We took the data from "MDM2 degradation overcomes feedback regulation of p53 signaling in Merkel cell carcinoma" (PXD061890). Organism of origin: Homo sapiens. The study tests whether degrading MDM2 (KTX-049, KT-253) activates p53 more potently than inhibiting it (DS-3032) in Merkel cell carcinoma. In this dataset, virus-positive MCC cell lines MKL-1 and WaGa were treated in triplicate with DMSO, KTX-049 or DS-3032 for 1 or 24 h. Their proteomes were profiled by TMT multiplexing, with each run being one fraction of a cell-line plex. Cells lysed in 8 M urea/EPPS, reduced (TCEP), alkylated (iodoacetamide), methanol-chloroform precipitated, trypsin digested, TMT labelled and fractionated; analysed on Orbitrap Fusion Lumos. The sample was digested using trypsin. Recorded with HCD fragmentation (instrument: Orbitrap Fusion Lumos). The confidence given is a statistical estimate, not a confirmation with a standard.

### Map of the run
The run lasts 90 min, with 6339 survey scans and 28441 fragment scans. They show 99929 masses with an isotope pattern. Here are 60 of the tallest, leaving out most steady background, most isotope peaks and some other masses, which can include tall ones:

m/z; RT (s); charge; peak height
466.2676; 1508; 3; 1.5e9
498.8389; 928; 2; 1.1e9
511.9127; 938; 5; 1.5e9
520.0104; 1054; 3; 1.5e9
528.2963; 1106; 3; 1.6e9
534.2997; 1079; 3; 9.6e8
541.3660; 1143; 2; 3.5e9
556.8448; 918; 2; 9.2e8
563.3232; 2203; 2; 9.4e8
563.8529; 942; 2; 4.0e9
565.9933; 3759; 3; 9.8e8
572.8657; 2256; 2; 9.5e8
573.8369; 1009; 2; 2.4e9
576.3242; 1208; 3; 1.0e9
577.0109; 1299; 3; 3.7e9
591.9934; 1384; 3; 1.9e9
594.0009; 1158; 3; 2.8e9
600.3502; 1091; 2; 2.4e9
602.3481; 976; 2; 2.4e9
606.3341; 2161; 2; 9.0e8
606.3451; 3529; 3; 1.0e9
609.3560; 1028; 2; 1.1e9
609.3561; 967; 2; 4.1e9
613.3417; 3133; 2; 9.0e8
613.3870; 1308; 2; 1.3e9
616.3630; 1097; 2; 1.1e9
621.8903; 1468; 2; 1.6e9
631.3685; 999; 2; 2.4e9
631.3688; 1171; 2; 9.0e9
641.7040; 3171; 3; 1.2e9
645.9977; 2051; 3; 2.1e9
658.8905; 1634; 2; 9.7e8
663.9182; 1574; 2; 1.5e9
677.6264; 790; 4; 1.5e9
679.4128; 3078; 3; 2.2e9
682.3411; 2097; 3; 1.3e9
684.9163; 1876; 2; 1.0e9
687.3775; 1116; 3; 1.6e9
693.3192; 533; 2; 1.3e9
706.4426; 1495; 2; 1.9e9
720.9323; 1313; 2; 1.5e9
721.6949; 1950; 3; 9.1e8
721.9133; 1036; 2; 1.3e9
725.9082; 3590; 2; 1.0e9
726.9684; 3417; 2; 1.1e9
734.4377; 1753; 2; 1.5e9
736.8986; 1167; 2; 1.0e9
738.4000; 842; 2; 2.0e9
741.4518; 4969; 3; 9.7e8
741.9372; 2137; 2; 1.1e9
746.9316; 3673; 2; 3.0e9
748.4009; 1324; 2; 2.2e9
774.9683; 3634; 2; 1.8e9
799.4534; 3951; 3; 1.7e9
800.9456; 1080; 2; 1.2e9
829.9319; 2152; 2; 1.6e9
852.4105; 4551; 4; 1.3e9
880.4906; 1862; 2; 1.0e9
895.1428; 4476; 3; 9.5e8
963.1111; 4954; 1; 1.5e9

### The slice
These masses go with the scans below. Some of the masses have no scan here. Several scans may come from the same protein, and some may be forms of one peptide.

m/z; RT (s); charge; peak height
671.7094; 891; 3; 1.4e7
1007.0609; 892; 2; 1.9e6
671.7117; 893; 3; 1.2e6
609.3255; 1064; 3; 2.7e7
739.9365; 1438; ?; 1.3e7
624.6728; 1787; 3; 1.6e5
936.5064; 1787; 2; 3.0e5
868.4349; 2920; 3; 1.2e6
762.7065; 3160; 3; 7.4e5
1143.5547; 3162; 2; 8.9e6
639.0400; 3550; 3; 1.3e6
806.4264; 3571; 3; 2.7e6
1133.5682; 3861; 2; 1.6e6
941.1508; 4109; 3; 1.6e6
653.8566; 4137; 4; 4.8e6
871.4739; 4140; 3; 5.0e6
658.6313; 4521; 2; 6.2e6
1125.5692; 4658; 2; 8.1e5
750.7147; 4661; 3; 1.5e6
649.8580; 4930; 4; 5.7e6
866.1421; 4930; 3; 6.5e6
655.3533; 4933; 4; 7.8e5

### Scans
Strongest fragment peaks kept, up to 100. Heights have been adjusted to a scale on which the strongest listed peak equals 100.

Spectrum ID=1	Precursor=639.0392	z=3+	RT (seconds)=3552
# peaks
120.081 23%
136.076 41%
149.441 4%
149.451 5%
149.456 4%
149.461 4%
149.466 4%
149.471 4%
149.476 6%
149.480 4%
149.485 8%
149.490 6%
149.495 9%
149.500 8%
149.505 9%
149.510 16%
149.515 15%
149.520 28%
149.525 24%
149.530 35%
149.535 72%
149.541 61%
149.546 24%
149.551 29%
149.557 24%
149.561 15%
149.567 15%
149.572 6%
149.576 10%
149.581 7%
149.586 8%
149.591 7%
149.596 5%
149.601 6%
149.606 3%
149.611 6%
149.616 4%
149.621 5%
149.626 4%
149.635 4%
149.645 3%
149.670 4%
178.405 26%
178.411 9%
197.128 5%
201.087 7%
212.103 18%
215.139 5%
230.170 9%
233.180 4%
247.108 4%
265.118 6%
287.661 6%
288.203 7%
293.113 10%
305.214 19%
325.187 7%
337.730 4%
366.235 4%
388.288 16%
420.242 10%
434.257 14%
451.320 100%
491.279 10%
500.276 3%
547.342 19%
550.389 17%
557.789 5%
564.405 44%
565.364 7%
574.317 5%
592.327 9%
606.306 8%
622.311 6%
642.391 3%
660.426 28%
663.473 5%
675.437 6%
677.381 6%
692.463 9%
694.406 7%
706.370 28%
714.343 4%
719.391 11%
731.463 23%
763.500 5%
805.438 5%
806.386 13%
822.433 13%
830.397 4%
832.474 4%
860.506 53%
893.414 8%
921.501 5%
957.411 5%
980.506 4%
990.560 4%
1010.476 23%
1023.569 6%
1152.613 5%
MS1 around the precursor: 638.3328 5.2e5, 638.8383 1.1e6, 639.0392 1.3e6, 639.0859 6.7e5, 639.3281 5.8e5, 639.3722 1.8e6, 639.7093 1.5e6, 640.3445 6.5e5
Assignments:
y_1 451.320
b_5 860.506
y_2 564.405
Y immonium 136.076
b_3 660.426
b_4 731.463
whole tag 305.214
b_2 547.342
b_1 434.257
y_3 692.463
b_6 1023.569
y_3-NH3 675.437
y_4 763.500
b_7 1152.613
Proposed peptide: [TMTpro]-EIIAEYEAQIK[TMTpro], 0.99

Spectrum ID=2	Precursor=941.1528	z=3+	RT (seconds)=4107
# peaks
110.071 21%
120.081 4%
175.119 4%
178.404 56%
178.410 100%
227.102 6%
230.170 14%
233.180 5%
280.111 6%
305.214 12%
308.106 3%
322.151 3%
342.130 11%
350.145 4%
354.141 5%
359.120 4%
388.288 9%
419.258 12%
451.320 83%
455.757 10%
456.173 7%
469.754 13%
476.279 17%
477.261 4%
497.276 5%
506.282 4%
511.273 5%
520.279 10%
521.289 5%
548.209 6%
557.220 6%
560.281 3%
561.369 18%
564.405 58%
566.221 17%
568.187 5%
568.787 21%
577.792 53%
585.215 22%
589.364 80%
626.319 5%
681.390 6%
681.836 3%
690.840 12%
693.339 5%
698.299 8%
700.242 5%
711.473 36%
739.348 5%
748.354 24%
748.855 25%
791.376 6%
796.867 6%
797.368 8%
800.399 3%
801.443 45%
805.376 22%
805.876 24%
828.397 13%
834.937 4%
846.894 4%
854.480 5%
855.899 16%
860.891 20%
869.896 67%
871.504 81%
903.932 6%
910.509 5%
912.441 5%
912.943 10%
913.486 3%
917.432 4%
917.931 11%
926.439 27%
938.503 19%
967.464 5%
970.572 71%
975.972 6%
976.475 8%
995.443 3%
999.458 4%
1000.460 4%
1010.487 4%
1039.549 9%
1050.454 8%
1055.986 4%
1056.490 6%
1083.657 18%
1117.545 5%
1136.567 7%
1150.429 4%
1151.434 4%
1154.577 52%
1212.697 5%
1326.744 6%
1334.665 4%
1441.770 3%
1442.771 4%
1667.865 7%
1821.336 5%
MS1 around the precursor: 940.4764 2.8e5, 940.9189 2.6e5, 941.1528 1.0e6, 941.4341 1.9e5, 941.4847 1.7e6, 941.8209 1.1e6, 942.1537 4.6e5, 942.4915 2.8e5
Assignments:
y_1 451.320
y_4 871.504
b_3 589.364
y_5 970.572
b_13++ 869.896
y_2 564.405
b_8++ 577.792
b_8 1154.577
b_5 801.443
y_3 711.473
b_14++ 926.439
b_11++ 13C 748.855
b_12++ 13C 805.876
b_11++ 748.354
b_12++ 805.376
int. PEDNE 585.215
H immonium 110.071
b_8-H2O++ 568.787
b_13-H2O++ 860.891
b_6 938.503
a_3 561.369
y_6 1083.657
int. PDHTD 566.221
b_2 476.279
b_6++ 469.754
whole tag 305.214
b_10++ 690.840
b_1 419.258
int. DPE 342.130
b_14-NH3++ 917.931
b_7++ 520.279
b_7 1039.549
b_12-NH3++ 13C 797.368
b_15++ 13C 976.475
int. PEDNEI 698.299
y_11 1667.865
b_8-H2O 1136.567
int. PEDN 456.173
int. PE 227.102
b_16++ 13C 1056.490
y_8 1326.744
b_15++ 975.972
int. C[Carbamidomethyl]F-CO 280.111
b_12-NH3++ 796.867
int. DHT 354.141
b_7-H2O++ 511.273
b_15-NH3++ 967.464
y_7 1212.697
b_9++ 626.319
b_11-H2O++ 739.348
y_4-NH3 854.480
a_6 910.509
int. PDH 350.145
F immonium 120.081
y_9 13C 1442.771
b_14-H2O++ 917.432
b_16++ 1055.986
int. EDN 359.120
b_10-H2O++ 681.836
y_9 1441.770
int. C[Carbamidomethyl]F 308.106
Proposed peptide: [TMTpro]-NGLPDHTDPEDNEIVC[Carbamidomethyl]FLK[TMTpro], 0.99

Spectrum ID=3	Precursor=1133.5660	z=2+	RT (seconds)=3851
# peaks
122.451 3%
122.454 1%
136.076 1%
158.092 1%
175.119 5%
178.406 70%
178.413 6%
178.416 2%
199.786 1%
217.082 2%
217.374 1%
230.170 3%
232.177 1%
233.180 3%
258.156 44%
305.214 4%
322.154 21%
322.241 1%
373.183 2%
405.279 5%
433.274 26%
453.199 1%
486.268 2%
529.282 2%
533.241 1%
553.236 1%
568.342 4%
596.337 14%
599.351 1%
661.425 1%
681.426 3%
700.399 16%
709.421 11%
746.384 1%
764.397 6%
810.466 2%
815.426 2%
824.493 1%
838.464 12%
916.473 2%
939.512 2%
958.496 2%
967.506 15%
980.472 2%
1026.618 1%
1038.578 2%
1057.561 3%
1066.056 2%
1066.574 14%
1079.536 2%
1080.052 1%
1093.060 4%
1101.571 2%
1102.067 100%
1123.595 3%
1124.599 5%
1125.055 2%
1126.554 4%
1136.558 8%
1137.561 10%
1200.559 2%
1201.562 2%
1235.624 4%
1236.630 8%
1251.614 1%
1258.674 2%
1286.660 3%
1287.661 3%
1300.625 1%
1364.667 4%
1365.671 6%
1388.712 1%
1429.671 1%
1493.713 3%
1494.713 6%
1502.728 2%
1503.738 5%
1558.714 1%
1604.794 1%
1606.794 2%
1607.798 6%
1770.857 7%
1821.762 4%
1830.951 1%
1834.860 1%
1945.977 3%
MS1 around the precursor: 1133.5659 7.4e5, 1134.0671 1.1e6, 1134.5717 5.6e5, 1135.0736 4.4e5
Assignments:
y_2-CH4SO 258.156
b_1 433.274
y_2 322.154
y_6-CH4SO 700.399
b_5 967.506
b_2 596.337
b_6 1066.574
b_4 838.464
b_3 709.421
y_10-CH4SO 13C 1137.561
y_10-CH4SO 1136.558
y_6 764.397
y_1 175.119
a_1 405.279
whole tag 305.214
a_2 568.342
y_11-CH4SO 1235.624
y_12-CH4SO 1364.667
b_8 13C 1287.661
b_8 1286.660
b_7 1123.595
a_3 681.426
y_13-CH4SO 1493.713
a_6 1038.578
y_3-CH4SO 373.183
a_5 939.512
y_10 13C 1201.562
a_4 810.466
b_10 1502.728
prec-CH4SO++ 1101.571
y_8-CH4SO 916.473
y_10 1200.559
prec-NH3++ 1125.055
y_4-CH4SO 486.268
y_7-CH4SO 815.426
y_9-CH4SO 1079.536
y_14-CH4SO 1606.794
y_8 980.472
Y immonium 136.076
y_5-CH4SO 599.351
y_1-NH3 158.092
y_6-H2O 746.384
y_4-NH3 533.241
Proposed peptide: [TMTpro]-QYLEEVGYTDTILDM[Oxidation]R, 0.99

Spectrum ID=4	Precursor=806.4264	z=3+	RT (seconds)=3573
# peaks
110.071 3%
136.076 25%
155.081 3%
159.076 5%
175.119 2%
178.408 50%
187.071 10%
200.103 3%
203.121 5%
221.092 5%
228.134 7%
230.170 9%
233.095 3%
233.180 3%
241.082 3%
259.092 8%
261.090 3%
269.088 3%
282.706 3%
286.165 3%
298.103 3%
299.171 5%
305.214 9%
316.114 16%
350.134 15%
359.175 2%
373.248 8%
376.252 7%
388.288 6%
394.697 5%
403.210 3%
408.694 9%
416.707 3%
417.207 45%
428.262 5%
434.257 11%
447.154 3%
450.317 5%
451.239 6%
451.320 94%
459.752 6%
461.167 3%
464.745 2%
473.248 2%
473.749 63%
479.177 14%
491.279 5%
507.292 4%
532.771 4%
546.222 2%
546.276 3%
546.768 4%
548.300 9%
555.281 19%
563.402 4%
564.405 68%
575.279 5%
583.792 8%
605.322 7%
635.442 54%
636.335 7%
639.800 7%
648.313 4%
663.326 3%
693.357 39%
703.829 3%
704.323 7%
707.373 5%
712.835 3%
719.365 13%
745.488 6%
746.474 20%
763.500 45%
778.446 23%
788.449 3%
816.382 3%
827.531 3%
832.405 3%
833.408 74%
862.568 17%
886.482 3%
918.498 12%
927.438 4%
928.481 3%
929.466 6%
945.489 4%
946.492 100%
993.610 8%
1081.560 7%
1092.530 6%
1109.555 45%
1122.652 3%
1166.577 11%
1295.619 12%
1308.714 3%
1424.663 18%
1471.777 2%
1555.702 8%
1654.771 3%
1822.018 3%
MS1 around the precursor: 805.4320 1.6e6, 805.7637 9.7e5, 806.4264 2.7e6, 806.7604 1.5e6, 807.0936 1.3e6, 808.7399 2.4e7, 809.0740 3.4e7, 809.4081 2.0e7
Assignments:
b_7 946.492
y_1 451.320
b_6 833.408
y_2 564.405
y_3 635.442
y_4 763.500
b_8 1109.555
Y immonium 136.076
y_4-NH3 746.474
b_11 1424.663
y_5 862.568
int. GEE 316.114
int. YGE 350.134
int. YGEE 479.177
b_5 719.365
b_10 1295.619
a_7 918.498
b_1 434.257
b_9 1166.577
int. GE 187.071
whole tag 305.214
b_3 548.300
int. EE 259.092
b_12 1555.702
y_6 993.610
a_8 1081.560
b_4 605.322
int. NL 228.134
b_7-NH3 929.466
b_8-NH3 1092.530
y_4-H2O 745.488
int. GE-CO 159.076
b_2 491.279
int. YG 221.092
int. VQA 299.171
int. EE-H2O 241.082
int. GEE-H2O 298.103
y_9 1308.714
int. EM 261.090
int. QA 200.103
y_7 1122.652
b_6-NH3 816.382
int. GEEM 447.154
b_13 1654.771
b_7-H2O 928.481
y_2++ 282.706
int. EM-CO 233.095
int. MVQ 359.175
y_10 1471.777
Proposed peptide: [TMTpro]-EGGGNNLYGEEMVQALK[TMTpro], 0.99

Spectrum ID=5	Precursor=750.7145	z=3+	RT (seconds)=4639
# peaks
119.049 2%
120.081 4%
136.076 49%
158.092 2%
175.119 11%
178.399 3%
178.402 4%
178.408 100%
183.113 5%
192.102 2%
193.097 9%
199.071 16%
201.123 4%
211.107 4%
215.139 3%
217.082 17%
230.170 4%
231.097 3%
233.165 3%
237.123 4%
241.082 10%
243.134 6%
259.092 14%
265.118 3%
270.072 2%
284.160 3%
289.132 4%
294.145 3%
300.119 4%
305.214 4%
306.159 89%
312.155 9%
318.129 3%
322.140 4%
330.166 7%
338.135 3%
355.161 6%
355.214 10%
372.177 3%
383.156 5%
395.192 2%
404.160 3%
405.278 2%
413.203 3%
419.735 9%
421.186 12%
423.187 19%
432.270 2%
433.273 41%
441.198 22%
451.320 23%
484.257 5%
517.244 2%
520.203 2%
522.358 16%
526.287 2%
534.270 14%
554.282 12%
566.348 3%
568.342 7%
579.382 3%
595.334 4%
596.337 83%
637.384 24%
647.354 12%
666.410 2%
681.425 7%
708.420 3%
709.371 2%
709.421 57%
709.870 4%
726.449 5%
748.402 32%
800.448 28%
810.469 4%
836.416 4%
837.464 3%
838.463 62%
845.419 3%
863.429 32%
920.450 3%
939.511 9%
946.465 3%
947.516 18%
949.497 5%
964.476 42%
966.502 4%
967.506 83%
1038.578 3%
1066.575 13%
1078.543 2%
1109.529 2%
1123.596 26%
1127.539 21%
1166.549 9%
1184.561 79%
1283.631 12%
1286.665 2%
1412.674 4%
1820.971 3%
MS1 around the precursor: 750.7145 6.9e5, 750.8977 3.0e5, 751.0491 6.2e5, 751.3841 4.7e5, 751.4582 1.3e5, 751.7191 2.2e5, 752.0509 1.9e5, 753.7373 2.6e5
Relative to scan 3, the neutral mass is about 16.00 Da lighter. The peaks in common include that scan's b_2, b_3, b_4, b_5, b_6, b_7, b_8 and y_1. Shifted by that mass: scan 3's y_2 to 306.159, y_6 to 748.402, y_8 to 964.476, y_10 to 1184.561.
Assignments:
y_2 306.159
b_5 967.506
b_2 596.337
y_10 1184.561
b_4 838.463
b_3 709.421
Y immonium 136.076
y_8 964.476
b_1 433.273
y_6 748.402
y_7 863.429
b_7 1123.596
y_9 1127.539
int. TD 217.082
int. TD-H2O 199.071
y_4 534.270
int. EE 259.092
b_6 1066.575
y_5 647.354
y_11 1283.631
y_3 421.186
y_1 175.119
int. EE-H2O 241.082
y_10-H2O 1166.549
int. DTI-H2O 312.155
a_5 939.511
a_2 568.342
int. DTI 330.166
a_3 681.425
int. LE 243.134
b_5-H2O 949.497
int. GYT 322.140
whole tag 305.214
int. YT-CO 237.123
y_2-NH3 289.132
y_12 1412.674
a_4 810.469
int. TDT-H2O 300.119
a_6 1038.578
y_8-H2O 946.465
int. TI 215.139
int. YT 265.118
int. EE-CO 231.097
y_7-H2O 845.419
int. LEE 372.177
y_3-NH3 404.160
int. TDT 318.129
y_4-NH3 517.244
b_8 1286.665
y_9-H2O 1109.529
a_1 405.278
y_1-NH3 158.092
Proposed peptide: [TMTpro]-QYLEEVGYTDTILDMR, 0.99

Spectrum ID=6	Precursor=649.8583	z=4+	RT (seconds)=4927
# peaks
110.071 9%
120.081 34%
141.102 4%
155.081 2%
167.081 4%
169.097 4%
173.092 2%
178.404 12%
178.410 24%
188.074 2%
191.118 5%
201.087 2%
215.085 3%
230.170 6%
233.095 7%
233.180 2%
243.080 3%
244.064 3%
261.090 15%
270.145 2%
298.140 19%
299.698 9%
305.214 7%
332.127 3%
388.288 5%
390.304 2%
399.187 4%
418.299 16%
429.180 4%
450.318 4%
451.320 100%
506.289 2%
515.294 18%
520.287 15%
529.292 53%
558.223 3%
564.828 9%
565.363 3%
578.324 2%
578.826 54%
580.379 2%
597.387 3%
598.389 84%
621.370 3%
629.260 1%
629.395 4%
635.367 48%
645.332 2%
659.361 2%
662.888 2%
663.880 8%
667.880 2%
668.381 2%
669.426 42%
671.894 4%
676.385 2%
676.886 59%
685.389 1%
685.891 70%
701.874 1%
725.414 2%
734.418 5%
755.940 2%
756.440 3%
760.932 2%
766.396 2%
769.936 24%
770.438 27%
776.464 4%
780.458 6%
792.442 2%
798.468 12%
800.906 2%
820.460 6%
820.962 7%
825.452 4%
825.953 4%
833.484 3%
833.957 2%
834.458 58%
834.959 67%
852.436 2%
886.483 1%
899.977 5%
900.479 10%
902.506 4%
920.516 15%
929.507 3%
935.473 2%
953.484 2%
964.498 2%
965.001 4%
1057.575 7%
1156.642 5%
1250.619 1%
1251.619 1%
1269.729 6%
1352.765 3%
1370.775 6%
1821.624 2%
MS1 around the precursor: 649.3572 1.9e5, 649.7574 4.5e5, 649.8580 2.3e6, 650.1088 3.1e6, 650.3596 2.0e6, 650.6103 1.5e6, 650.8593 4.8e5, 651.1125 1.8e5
Assignments:
y_1 451.320
y_2 598.389
b_10++ 685.891
b_13++ 13C 834.959
b_10-H2O++ 676.886
b_13++ 834.458
b_8++ 578.826
b_7++ 529.292
b_9++ 635.367
y_3 669.426
F immonium 120.081
b_12++ 13C 770.438
b_12++ 769.936
int. PAE 298.140
b_1 418.299
int. EM 261.090
b_6 920.516
b_7-H2O++ 520.287
y_4 798.468
b_14++ 13C 900.479
y_2++ 299.698
H immonium 110.071
whole tag 305.214
b_7 1057.575
int. EM-CO 233.095
b_10 1370.775
b_9 1269.729
y_4-H2O 780.458
b_8 1156.642
b_14++ 899.977
b_11++ 734.418
b_3 629.395
b_13-H2O++ 13C 825.953
b_15++ 13C 965.001
int. PA-CO 141.102
int. PA 169.097
b_6-H2O 902.506
int. TPAE 399.187
b_13-H2O++ 825.452
b_4 776.464
int. PAEM 429.180
int. EM-H2O 243.080
int. AEM 332.127
int. PAEME 558.223
b_10-H2O 1352.765
y_5 929.507
b_5 833.484
int. AE-CO 173.092
a_1 390.304
int. TPA 270.145
int. AE 201.087
b_15++ 964.498
b_11-H2O++ 725.414
b_12-H2O++ 760.932
y_2-H2O 580.379
int. PAEMEA 629.260
Proposed peptide: [TMTpro]-LPNFGSHVLTPAEMEAFK[TMTpro], 0.99

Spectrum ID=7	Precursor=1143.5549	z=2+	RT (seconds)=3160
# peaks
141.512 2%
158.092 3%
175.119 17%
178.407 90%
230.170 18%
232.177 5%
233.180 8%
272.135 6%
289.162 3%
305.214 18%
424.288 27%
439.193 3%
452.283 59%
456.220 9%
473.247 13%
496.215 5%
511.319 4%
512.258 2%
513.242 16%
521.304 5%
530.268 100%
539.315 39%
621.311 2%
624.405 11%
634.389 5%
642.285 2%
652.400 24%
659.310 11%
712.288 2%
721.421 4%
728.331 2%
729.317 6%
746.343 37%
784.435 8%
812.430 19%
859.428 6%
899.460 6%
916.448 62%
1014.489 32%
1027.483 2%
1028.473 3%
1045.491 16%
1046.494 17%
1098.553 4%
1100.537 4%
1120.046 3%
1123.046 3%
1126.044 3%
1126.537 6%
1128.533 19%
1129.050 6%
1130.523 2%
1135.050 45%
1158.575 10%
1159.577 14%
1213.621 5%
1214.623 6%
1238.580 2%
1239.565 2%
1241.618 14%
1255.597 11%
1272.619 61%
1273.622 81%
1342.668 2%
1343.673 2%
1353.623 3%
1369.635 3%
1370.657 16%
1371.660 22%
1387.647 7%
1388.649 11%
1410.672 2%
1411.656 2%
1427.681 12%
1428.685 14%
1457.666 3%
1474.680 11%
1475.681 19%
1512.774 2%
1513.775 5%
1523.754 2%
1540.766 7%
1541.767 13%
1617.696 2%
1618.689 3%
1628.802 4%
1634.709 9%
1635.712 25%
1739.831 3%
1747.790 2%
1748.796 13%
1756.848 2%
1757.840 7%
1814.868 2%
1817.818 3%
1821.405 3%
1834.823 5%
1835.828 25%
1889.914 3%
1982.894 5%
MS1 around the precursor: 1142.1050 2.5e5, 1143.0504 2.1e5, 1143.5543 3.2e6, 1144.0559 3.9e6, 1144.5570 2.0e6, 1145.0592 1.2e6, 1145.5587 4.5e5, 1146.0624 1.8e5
Assignments:
y_5 530.268
y_12 13C 1273.622
y_9 916.448
y_12 1272.619
b_1 452.283
prec-NH3++ 1135.050
b_2 539.315
y_7 746.343
b_6 1014.489
a_1 424.288
b_3 652.400
b_9 13C 1371.660
b_7 1128.533
y_14 13C 1475.681
b_4 812.430
whole tag 305.214
y_10 13C 1046.494
y_1 175.119
b_9 1370.657
y_10 1045.491
y_5-NH3 513.242
b_10 13C 1428.685
b_8 1241.618
y_11 13C 1159.577
y_4 473.247
b_11 13C 1541.767
b_10 1427.681
y_14 1474.680
y_6 659.310
y_12-NH3 1255.597
a_3 624.405
y_13 13C 1388.649
y_11 1158.575
y_15 1634.709
y_4-NH3 456.220
a_4 784.435
b_11 1540.766
y_13 1387.647
y_2-NH3 272.135
y_8 859.428
y_7-NH3 729.317
a_8 13C 1214.623
b_5 899.460
y_17 1834.823
b_3-H2O 634.389
a_8 1213.621
b_2-H2O 521.304
a_2 511.319
a_7 1100.537
y_10-NH3 1028.473
y_2 289.162
y_13-H2O 1369.635
y_15-NH3 13C 1618.689
b_9-NH3 1353.623
y_1-NH3 158.092
y_6-NH3 642.285
a_11 1512.774
y_7-H2O 728.331
b_13 1756.848
y_16 1747.790
a_9 13C 1343.673
y_15-NH3 1617.696
y_10-H2O 1027.483
y_5-H2O 512.258
a_9 1342.668
Proposed peptide: [TMTpro]-FSLC[Carbamidomethyl]SDNLEGISEGPSNR, 0.99

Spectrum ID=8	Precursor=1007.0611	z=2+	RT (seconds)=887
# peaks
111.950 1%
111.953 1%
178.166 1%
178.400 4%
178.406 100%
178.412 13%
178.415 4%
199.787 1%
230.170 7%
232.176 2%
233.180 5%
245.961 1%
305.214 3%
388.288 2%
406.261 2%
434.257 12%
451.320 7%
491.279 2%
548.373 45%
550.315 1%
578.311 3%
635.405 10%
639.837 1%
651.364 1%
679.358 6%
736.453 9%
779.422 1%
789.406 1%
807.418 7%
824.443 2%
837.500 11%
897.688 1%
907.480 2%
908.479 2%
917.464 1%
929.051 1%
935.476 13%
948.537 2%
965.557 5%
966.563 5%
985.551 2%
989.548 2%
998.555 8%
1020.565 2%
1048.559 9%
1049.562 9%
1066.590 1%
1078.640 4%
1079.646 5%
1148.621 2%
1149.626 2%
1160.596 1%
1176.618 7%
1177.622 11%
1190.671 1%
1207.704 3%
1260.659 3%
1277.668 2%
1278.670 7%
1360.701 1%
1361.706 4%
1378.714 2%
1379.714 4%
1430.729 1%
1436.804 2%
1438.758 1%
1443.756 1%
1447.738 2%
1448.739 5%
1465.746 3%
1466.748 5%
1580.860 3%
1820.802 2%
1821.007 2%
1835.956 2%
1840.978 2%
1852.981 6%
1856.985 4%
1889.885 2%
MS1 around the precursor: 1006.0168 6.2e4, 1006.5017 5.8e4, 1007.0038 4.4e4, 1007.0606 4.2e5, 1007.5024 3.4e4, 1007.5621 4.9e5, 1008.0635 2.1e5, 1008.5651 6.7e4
Assignments:
y_2 548.373
b_6 935.476
b_1 434.257
y_5 837.500
y_3 635.405
b_7 13C 1049.562
b_7 1048.559
y_4 736.453
prec-NH3++ 998.555
b_5 807.418
b_8 1176.618
y_1 451.320
b_4 679.358
y_6 13C 966.563
y_7 13C 1079.646
y_6 965.557
y_7 1078.640
b_10 13C 1379.714
b_3 578.311
whole tag 305.214
b_11 1465.746
b_2 491.279
y_6-NH3 948.537
b_10 1378.714
b_9 1277.668
a_8 13C 1149.626
a_6 907.480
a_7 1020.565
a_8 1148.621
a_1 406.261
b_11-H2O 1447.738
a_3 550.315
b_5-H2O 789.406
b_6-H2O 917.464
a_4 651.364
b_10-H2O 1360.701
a_5 779.422
Proposed peptide: [TMTpro]-EGSTQQLQTTSPK[TMTpro], 0.99

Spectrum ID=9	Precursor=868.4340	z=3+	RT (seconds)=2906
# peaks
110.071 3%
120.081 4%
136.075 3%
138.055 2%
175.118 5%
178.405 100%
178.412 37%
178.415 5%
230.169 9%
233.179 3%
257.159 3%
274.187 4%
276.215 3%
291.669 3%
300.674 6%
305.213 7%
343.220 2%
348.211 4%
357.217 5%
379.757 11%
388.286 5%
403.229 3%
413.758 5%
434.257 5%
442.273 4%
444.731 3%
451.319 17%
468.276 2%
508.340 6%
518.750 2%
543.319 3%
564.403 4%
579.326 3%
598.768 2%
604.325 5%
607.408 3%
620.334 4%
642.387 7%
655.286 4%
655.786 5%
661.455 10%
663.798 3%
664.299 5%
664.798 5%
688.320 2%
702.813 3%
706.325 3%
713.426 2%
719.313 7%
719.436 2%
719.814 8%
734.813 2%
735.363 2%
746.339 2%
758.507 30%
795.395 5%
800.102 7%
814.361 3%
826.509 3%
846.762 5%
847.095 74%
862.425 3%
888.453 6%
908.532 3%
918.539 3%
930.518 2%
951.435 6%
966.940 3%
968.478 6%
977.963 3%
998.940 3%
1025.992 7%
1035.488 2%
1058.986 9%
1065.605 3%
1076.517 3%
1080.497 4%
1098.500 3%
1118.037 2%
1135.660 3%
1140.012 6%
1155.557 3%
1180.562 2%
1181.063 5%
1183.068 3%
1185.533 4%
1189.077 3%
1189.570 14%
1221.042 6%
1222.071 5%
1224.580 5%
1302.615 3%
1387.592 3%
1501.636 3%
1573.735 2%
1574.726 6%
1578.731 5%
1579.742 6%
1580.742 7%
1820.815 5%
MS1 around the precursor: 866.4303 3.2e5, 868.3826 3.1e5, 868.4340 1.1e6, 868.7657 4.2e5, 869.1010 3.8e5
Assignments:
prec-CH4SO+++ 13C 847.095
y_4 758.507
y_1 451.319
y_4++ 379.757
y_3 661.455
b_3 642.387
whole tag 305.213
b_5 888.453
prec-CH4SO+++ 846.762
b_1 442.273
y_2 564.403
F immonium 120.081
y_6 1065.605
b_5++ 444.731
y_5 918.539
H immonium 110.071
prec-NH3+++ 862.425
b_2 543.319
b_6 1035.488
Proposed peptide: [TMTpro]-HTVMDM[Oxidation]C[Carbamidomethyl]N[Deamidated]QVFC[Carbamidomethyl]PPLK[TMTpro] isolated at M+1, 0.35; [TMTpro]-HTVMDM[Oxidation]C[Carbamidomethyl]NQ[Deamidated]VFC[Carbamidomethyl]PPLK[TMTpro] isolated at M+1, 0.30; [TMTpro]-HTVMDM[Oxidation]C[Carbamidomethyl]NQVFC[Carbamidomethyl]PPLK[TMTpro] isolated at M+2, 0.25

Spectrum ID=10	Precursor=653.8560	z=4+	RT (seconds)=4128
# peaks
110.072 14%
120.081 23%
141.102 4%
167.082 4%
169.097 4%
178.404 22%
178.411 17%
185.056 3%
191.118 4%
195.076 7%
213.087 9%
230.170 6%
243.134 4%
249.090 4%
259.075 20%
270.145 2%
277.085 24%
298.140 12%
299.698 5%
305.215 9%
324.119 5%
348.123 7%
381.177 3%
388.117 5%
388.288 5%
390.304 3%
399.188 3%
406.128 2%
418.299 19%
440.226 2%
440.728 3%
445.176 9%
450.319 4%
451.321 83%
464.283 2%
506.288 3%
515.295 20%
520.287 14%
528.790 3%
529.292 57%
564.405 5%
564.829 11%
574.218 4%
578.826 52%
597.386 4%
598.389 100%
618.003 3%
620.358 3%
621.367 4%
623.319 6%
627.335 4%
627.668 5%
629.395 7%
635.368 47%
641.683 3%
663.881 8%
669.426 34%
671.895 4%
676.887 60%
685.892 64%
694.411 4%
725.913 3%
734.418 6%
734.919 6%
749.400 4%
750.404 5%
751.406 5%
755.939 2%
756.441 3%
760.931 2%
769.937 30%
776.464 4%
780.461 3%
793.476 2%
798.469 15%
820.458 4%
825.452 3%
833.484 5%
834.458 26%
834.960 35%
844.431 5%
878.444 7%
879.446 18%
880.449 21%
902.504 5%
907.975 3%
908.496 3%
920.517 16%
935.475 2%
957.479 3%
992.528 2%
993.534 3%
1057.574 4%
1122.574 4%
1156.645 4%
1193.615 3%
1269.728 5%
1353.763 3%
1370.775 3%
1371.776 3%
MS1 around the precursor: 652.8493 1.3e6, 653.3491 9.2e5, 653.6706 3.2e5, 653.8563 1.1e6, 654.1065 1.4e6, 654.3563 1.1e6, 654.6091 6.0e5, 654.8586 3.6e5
Against scan 6, this peptide measures about 15.99 Da heavier. Shared peaks include that scan's b_11++, b_12++, b_13++, y_1, y_2, y_2++, y_3 and y_4. Shifted by that mass, divided by the ion's charge: that scan's b_14++ to 907.975.
Assignments:
y_2 598.389
y_1 451.321
b_10++ 685.892
b_10-H2O++ 676.887
b_7++ 529.292
b_8++ 578.826
b_9++ 635.368
b_13++ 13C 834.960
y_3 669.426
b_12++ 769.937
b_13++ 834.458
int. EM[Oxidation] 277.085
F immonium 120.081
int. EM[Oxidation]-H2O 259.075
b_1 418.299
b_6 920.517
y_4 798.469
b_7-H2O++ 520.287
H immonium 110.072
int. PAE 298.140
whole tag 305.215
int. PAEM[Oxidation] 445.176
int. AEM[Oxidation] 348.123
b_3 629.395
b_11++ 13C 734.919
b_11++ 734.418
int. EM[Oxidation]E-H2O 388.117
y_2++ 299.698
b_6-H2O 902.504
b_9 1269.728
b_5 833.484
int. PAEM[Oxidation]E 574.218
b_7 1057.574
int. EM[Oxidation]-CO 249.090
b_8 1156.645
int. PA-CO 141.102
b_4 776.464
int. PA 169.097
y_4-H2O 780.461
b_10 13C 1371.776
b_10 1370.775
a_1 390.304
b_13-H2O++ 825.452
int. TPAE 399.188
b_14++ 907.975
b_12-H2O++ 760.931
int. EM[Oxidation]E 406.128
int. TPA 270.145
Proposed peptide: [TMTpro]-LPNFGSHVLTPAEM[Oxidation]EAFK[TMTpro], 0.99

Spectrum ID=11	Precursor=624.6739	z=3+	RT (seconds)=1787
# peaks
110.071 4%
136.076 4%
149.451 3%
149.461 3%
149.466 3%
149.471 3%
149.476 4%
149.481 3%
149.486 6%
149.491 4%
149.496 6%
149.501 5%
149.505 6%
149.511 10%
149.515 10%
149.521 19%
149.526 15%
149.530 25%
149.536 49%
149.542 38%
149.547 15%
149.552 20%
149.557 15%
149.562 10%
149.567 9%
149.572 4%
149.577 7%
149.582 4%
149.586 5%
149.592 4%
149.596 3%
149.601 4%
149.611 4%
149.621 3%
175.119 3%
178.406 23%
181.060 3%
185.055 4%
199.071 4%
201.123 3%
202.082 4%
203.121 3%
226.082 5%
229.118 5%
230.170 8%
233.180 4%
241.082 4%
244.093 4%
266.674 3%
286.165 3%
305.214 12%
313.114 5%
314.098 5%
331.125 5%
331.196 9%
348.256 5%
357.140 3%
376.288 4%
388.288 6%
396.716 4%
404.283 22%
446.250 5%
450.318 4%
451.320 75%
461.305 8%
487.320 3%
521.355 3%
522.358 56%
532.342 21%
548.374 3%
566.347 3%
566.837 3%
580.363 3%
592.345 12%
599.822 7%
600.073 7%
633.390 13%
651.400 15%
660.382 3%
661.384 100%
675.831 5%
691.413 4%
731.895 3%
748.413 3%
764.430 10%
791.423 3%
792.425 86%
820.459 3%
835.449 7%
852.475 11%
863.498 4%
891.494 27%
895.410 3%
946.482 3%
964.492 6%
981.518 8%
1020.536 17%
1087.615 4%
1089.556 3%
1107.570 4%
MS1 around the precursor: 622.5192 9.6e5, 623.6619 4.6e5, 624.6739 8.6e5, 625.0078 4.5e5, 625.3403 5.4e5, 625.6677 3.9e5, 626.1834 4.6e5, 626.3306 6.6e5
Assignments:
b_3 661.384
b_4 792.425
y_1 451.320
y_2 522.358
b_5 891.494
b_1 404.283
b_2 532.342
b_6 1020.536
y_3 651.400
a_3 633.390
whole tag 305.214
y_5 852.475
a_4 764.430
y_6 981.518
y_5-NH3 835.449
y_6-NH3 964.492
int. ESN 331.125
int. VE 229.118
int. ESN-H2O 313.114
int. NE-H2O 226.082
int. SN 202.082
int. NE 244.093
a_1 376.288
a_5 863.498
b_7 1107.570
y_4-NH3 748.413
b_7-H2O 1089.556
int. VE-CO 201.123
Proposed peptide: [TMTpro]-VQEMVESNEAK[TMTpro], 0.99

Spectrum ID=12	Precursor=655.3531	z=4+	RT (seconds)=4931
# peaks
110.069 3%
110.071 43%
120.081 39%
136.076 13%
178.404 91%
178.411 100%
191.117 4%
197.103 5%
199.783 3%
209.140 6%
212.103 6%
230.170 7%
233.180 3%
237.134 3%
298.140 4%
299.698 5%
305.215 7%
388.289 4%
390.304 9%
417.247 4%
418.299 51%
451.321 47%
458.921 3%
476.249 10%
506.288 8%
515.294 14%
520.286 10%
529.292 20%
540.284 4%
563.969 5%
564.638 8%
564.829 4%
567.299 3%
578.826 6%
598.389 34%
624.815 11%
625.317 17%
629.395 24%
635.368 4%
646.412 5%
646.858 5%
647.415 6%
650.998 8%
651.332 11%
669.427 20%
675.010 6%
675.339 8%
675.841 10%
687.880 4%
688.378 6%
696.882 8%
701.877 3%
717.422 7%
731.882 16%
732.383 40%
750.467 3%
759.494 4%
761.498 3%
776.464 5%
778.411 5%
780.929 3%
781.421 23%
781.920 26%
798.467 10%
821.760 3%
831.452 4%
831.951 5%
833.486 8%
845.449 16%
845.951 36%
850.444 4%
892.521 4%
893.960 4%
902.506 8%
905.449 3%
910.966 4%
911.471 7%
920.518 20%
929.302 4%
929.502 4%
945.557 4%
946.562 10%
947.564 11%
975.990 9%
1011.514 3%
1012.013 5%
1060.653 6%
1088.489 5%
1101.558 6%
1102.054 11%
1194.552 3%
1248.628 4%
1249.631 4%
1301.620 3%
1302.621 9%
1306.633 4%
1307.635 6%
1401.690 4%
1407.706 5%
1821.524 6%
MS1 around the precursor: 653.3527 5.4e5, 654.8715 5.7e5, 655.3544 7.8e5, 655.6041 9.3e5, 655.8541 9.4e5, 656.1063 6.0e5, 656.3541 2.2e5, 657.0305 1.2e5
Relative to scan 6, the neutral mass is about 21.98 Da heavier. Recurring here: that scan's b_8++, b_9++, y_1, y_2, y_2++, y_3, y_4 and y_5. Moved by the same mass, divided by the ion's charge: that scan's b_13++ to 845.449, b_14++ to 910.966.
Assignments:
b_1 418.299
y_1 451.321
H immonium 110.071
F immonium 120.081
y_2 598.389
y_11++ 13C 781.920
b_3 629.395
y_11++ 781.421
b_7++ 529.292
b_6 920.518
y_3 669.427
y_8++ 13C 625.317
b_13++ 845.449
y_10++ 731.882
y_8++ 624.815
y_9++ 13C 675.841
y_4 798.467
b_7-H2O++ 520.286
a_1 390.304
b_6-H2O 902.506
b_5 833.486
y_9++ 675.339
whole tag 305.215
b_14++ 13C 911.471
b_8++ 578.826
y_2++ 299.698
b_4 776.464
b_9++ 635.368
a_6 892.521
y_8 13C 1249.631
b_14++ 910.966
y_5 929.502
y_8 1248.628
Proposed peptide: [TMTpro]-LPNFGSHVLTPAEMEAFK[TMTpro] + a sodium ion in place of a proton (+21.982 Da) (site open), 0.90

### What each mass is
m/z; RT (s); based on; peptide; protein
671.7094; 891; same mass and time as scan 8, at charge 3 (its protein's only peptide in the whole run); [TMTpro]-EGSTQQLQTTSPK[TMTpro]; RBM26 (rests on one peptide)
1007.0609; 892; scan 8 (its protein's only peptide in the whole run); [TMTpro]-EGSTQQLQTTSPK[TMTpro]; RBM26 (rests on one peptide)
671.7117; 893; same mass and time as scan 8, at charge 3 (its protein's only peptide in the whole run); [TMTpro]-EGSTQQLQTTSPK[TMTpro]; RBM26 (rests on one peptide)
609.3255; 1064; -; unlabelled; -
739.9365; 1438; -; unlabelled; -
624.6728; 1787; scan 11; [TMTpro]-VQEMVESNEAK[TMTpro]; GAPVD1
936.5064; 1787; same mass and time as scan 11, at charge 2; [TMTpro]-VQEMVESNEAK[TMTpro]; GAPVD1
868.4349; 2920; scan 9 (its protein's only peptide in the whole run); [TMTpro]-HTVMDM[Oxidation]C[Carbamidomethyl]N[Deamidated]QVFC[Carbamidomethyl]PPLK[TMTpro] isolated at M+1 (uncertain); SRGAP3 (rests on one peptide)
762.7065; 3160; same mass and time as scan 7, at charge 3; [TMTpro]-FSLC[Carbamidomethyl]SDNLEGISEGPSNR; GAPVD1
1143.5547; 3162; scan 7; [TMTpro]-FSLC[Carbamidomethyl]SDNLEGISEGPSNR; GAPVD1
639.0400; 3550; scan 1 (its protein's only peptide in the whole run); [TMTpro]-EIIAEYEAQIK[TMTpro]; SRGAP3 (rests on one peptide)
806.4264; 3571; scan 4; [TMTpro]-EGGGNNLYGEEMVQALK[TMTpro]; GSS
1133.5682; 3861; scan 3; [TMTpro]-QYLEEVGYTDTILDM[Oxidation]R; STRN4
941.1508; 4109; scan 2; [TMTpro]-NGLPDHTDPEDNEIVC[Carbamidomethyl]FLK[TMTpro]; GAPVD1
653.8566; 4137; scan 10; [TMTpro]-LPNFGSHVLTPAEM[Oxidation]EAFK[TMTpro]; GAPVD1
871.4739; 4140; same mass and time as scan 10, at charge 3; [TMTpro]-LPNFGSHVLTPAEM[Oxidation]EAFK[TMTpro]; GAPVD1
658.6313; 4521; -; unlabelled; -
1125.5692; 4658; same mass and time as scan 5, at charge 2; [TMTpro]-QYLEEVGYTDTILDMR; STRN4
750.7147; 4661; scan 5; [TMTpro]-QYLEEVGYTDTILDMR; STRN4
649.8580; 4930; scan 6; [TMTpro]-LPNFGSHVLTPAEMEAFK[TMTpro]; GAPVD1
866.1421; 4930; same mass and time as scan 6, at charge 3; [TMTpro]-LPNFGSHVLTPAEMEAFK[TMTpro]; GAPVD1
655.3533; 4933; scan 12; [TMTpro]-LPNFGSHVLTPAEMEAFK[TMTpro] with a sodium ion in place of a proton (+21.982 Da); the site is not settled; GAPVD1

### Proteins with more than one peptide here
- Scans 1 and 9: 2 peptides of SLIT-ROBO Rho GTPase-activating protein 3 (SRGAP3, O43295). These scans cover residues 12-22 and 316-331 of its 1099 residues.
- Scans 2, 6, 7, 10, 11 and 12: 4 peptides of GTPase-activating protein and VPS9 domain-containing protein 1 (GAPVD1, Q14C86). These scans cover residues 247-257, 565-582, 871-888 and 1145-1163 of its 1478 residues.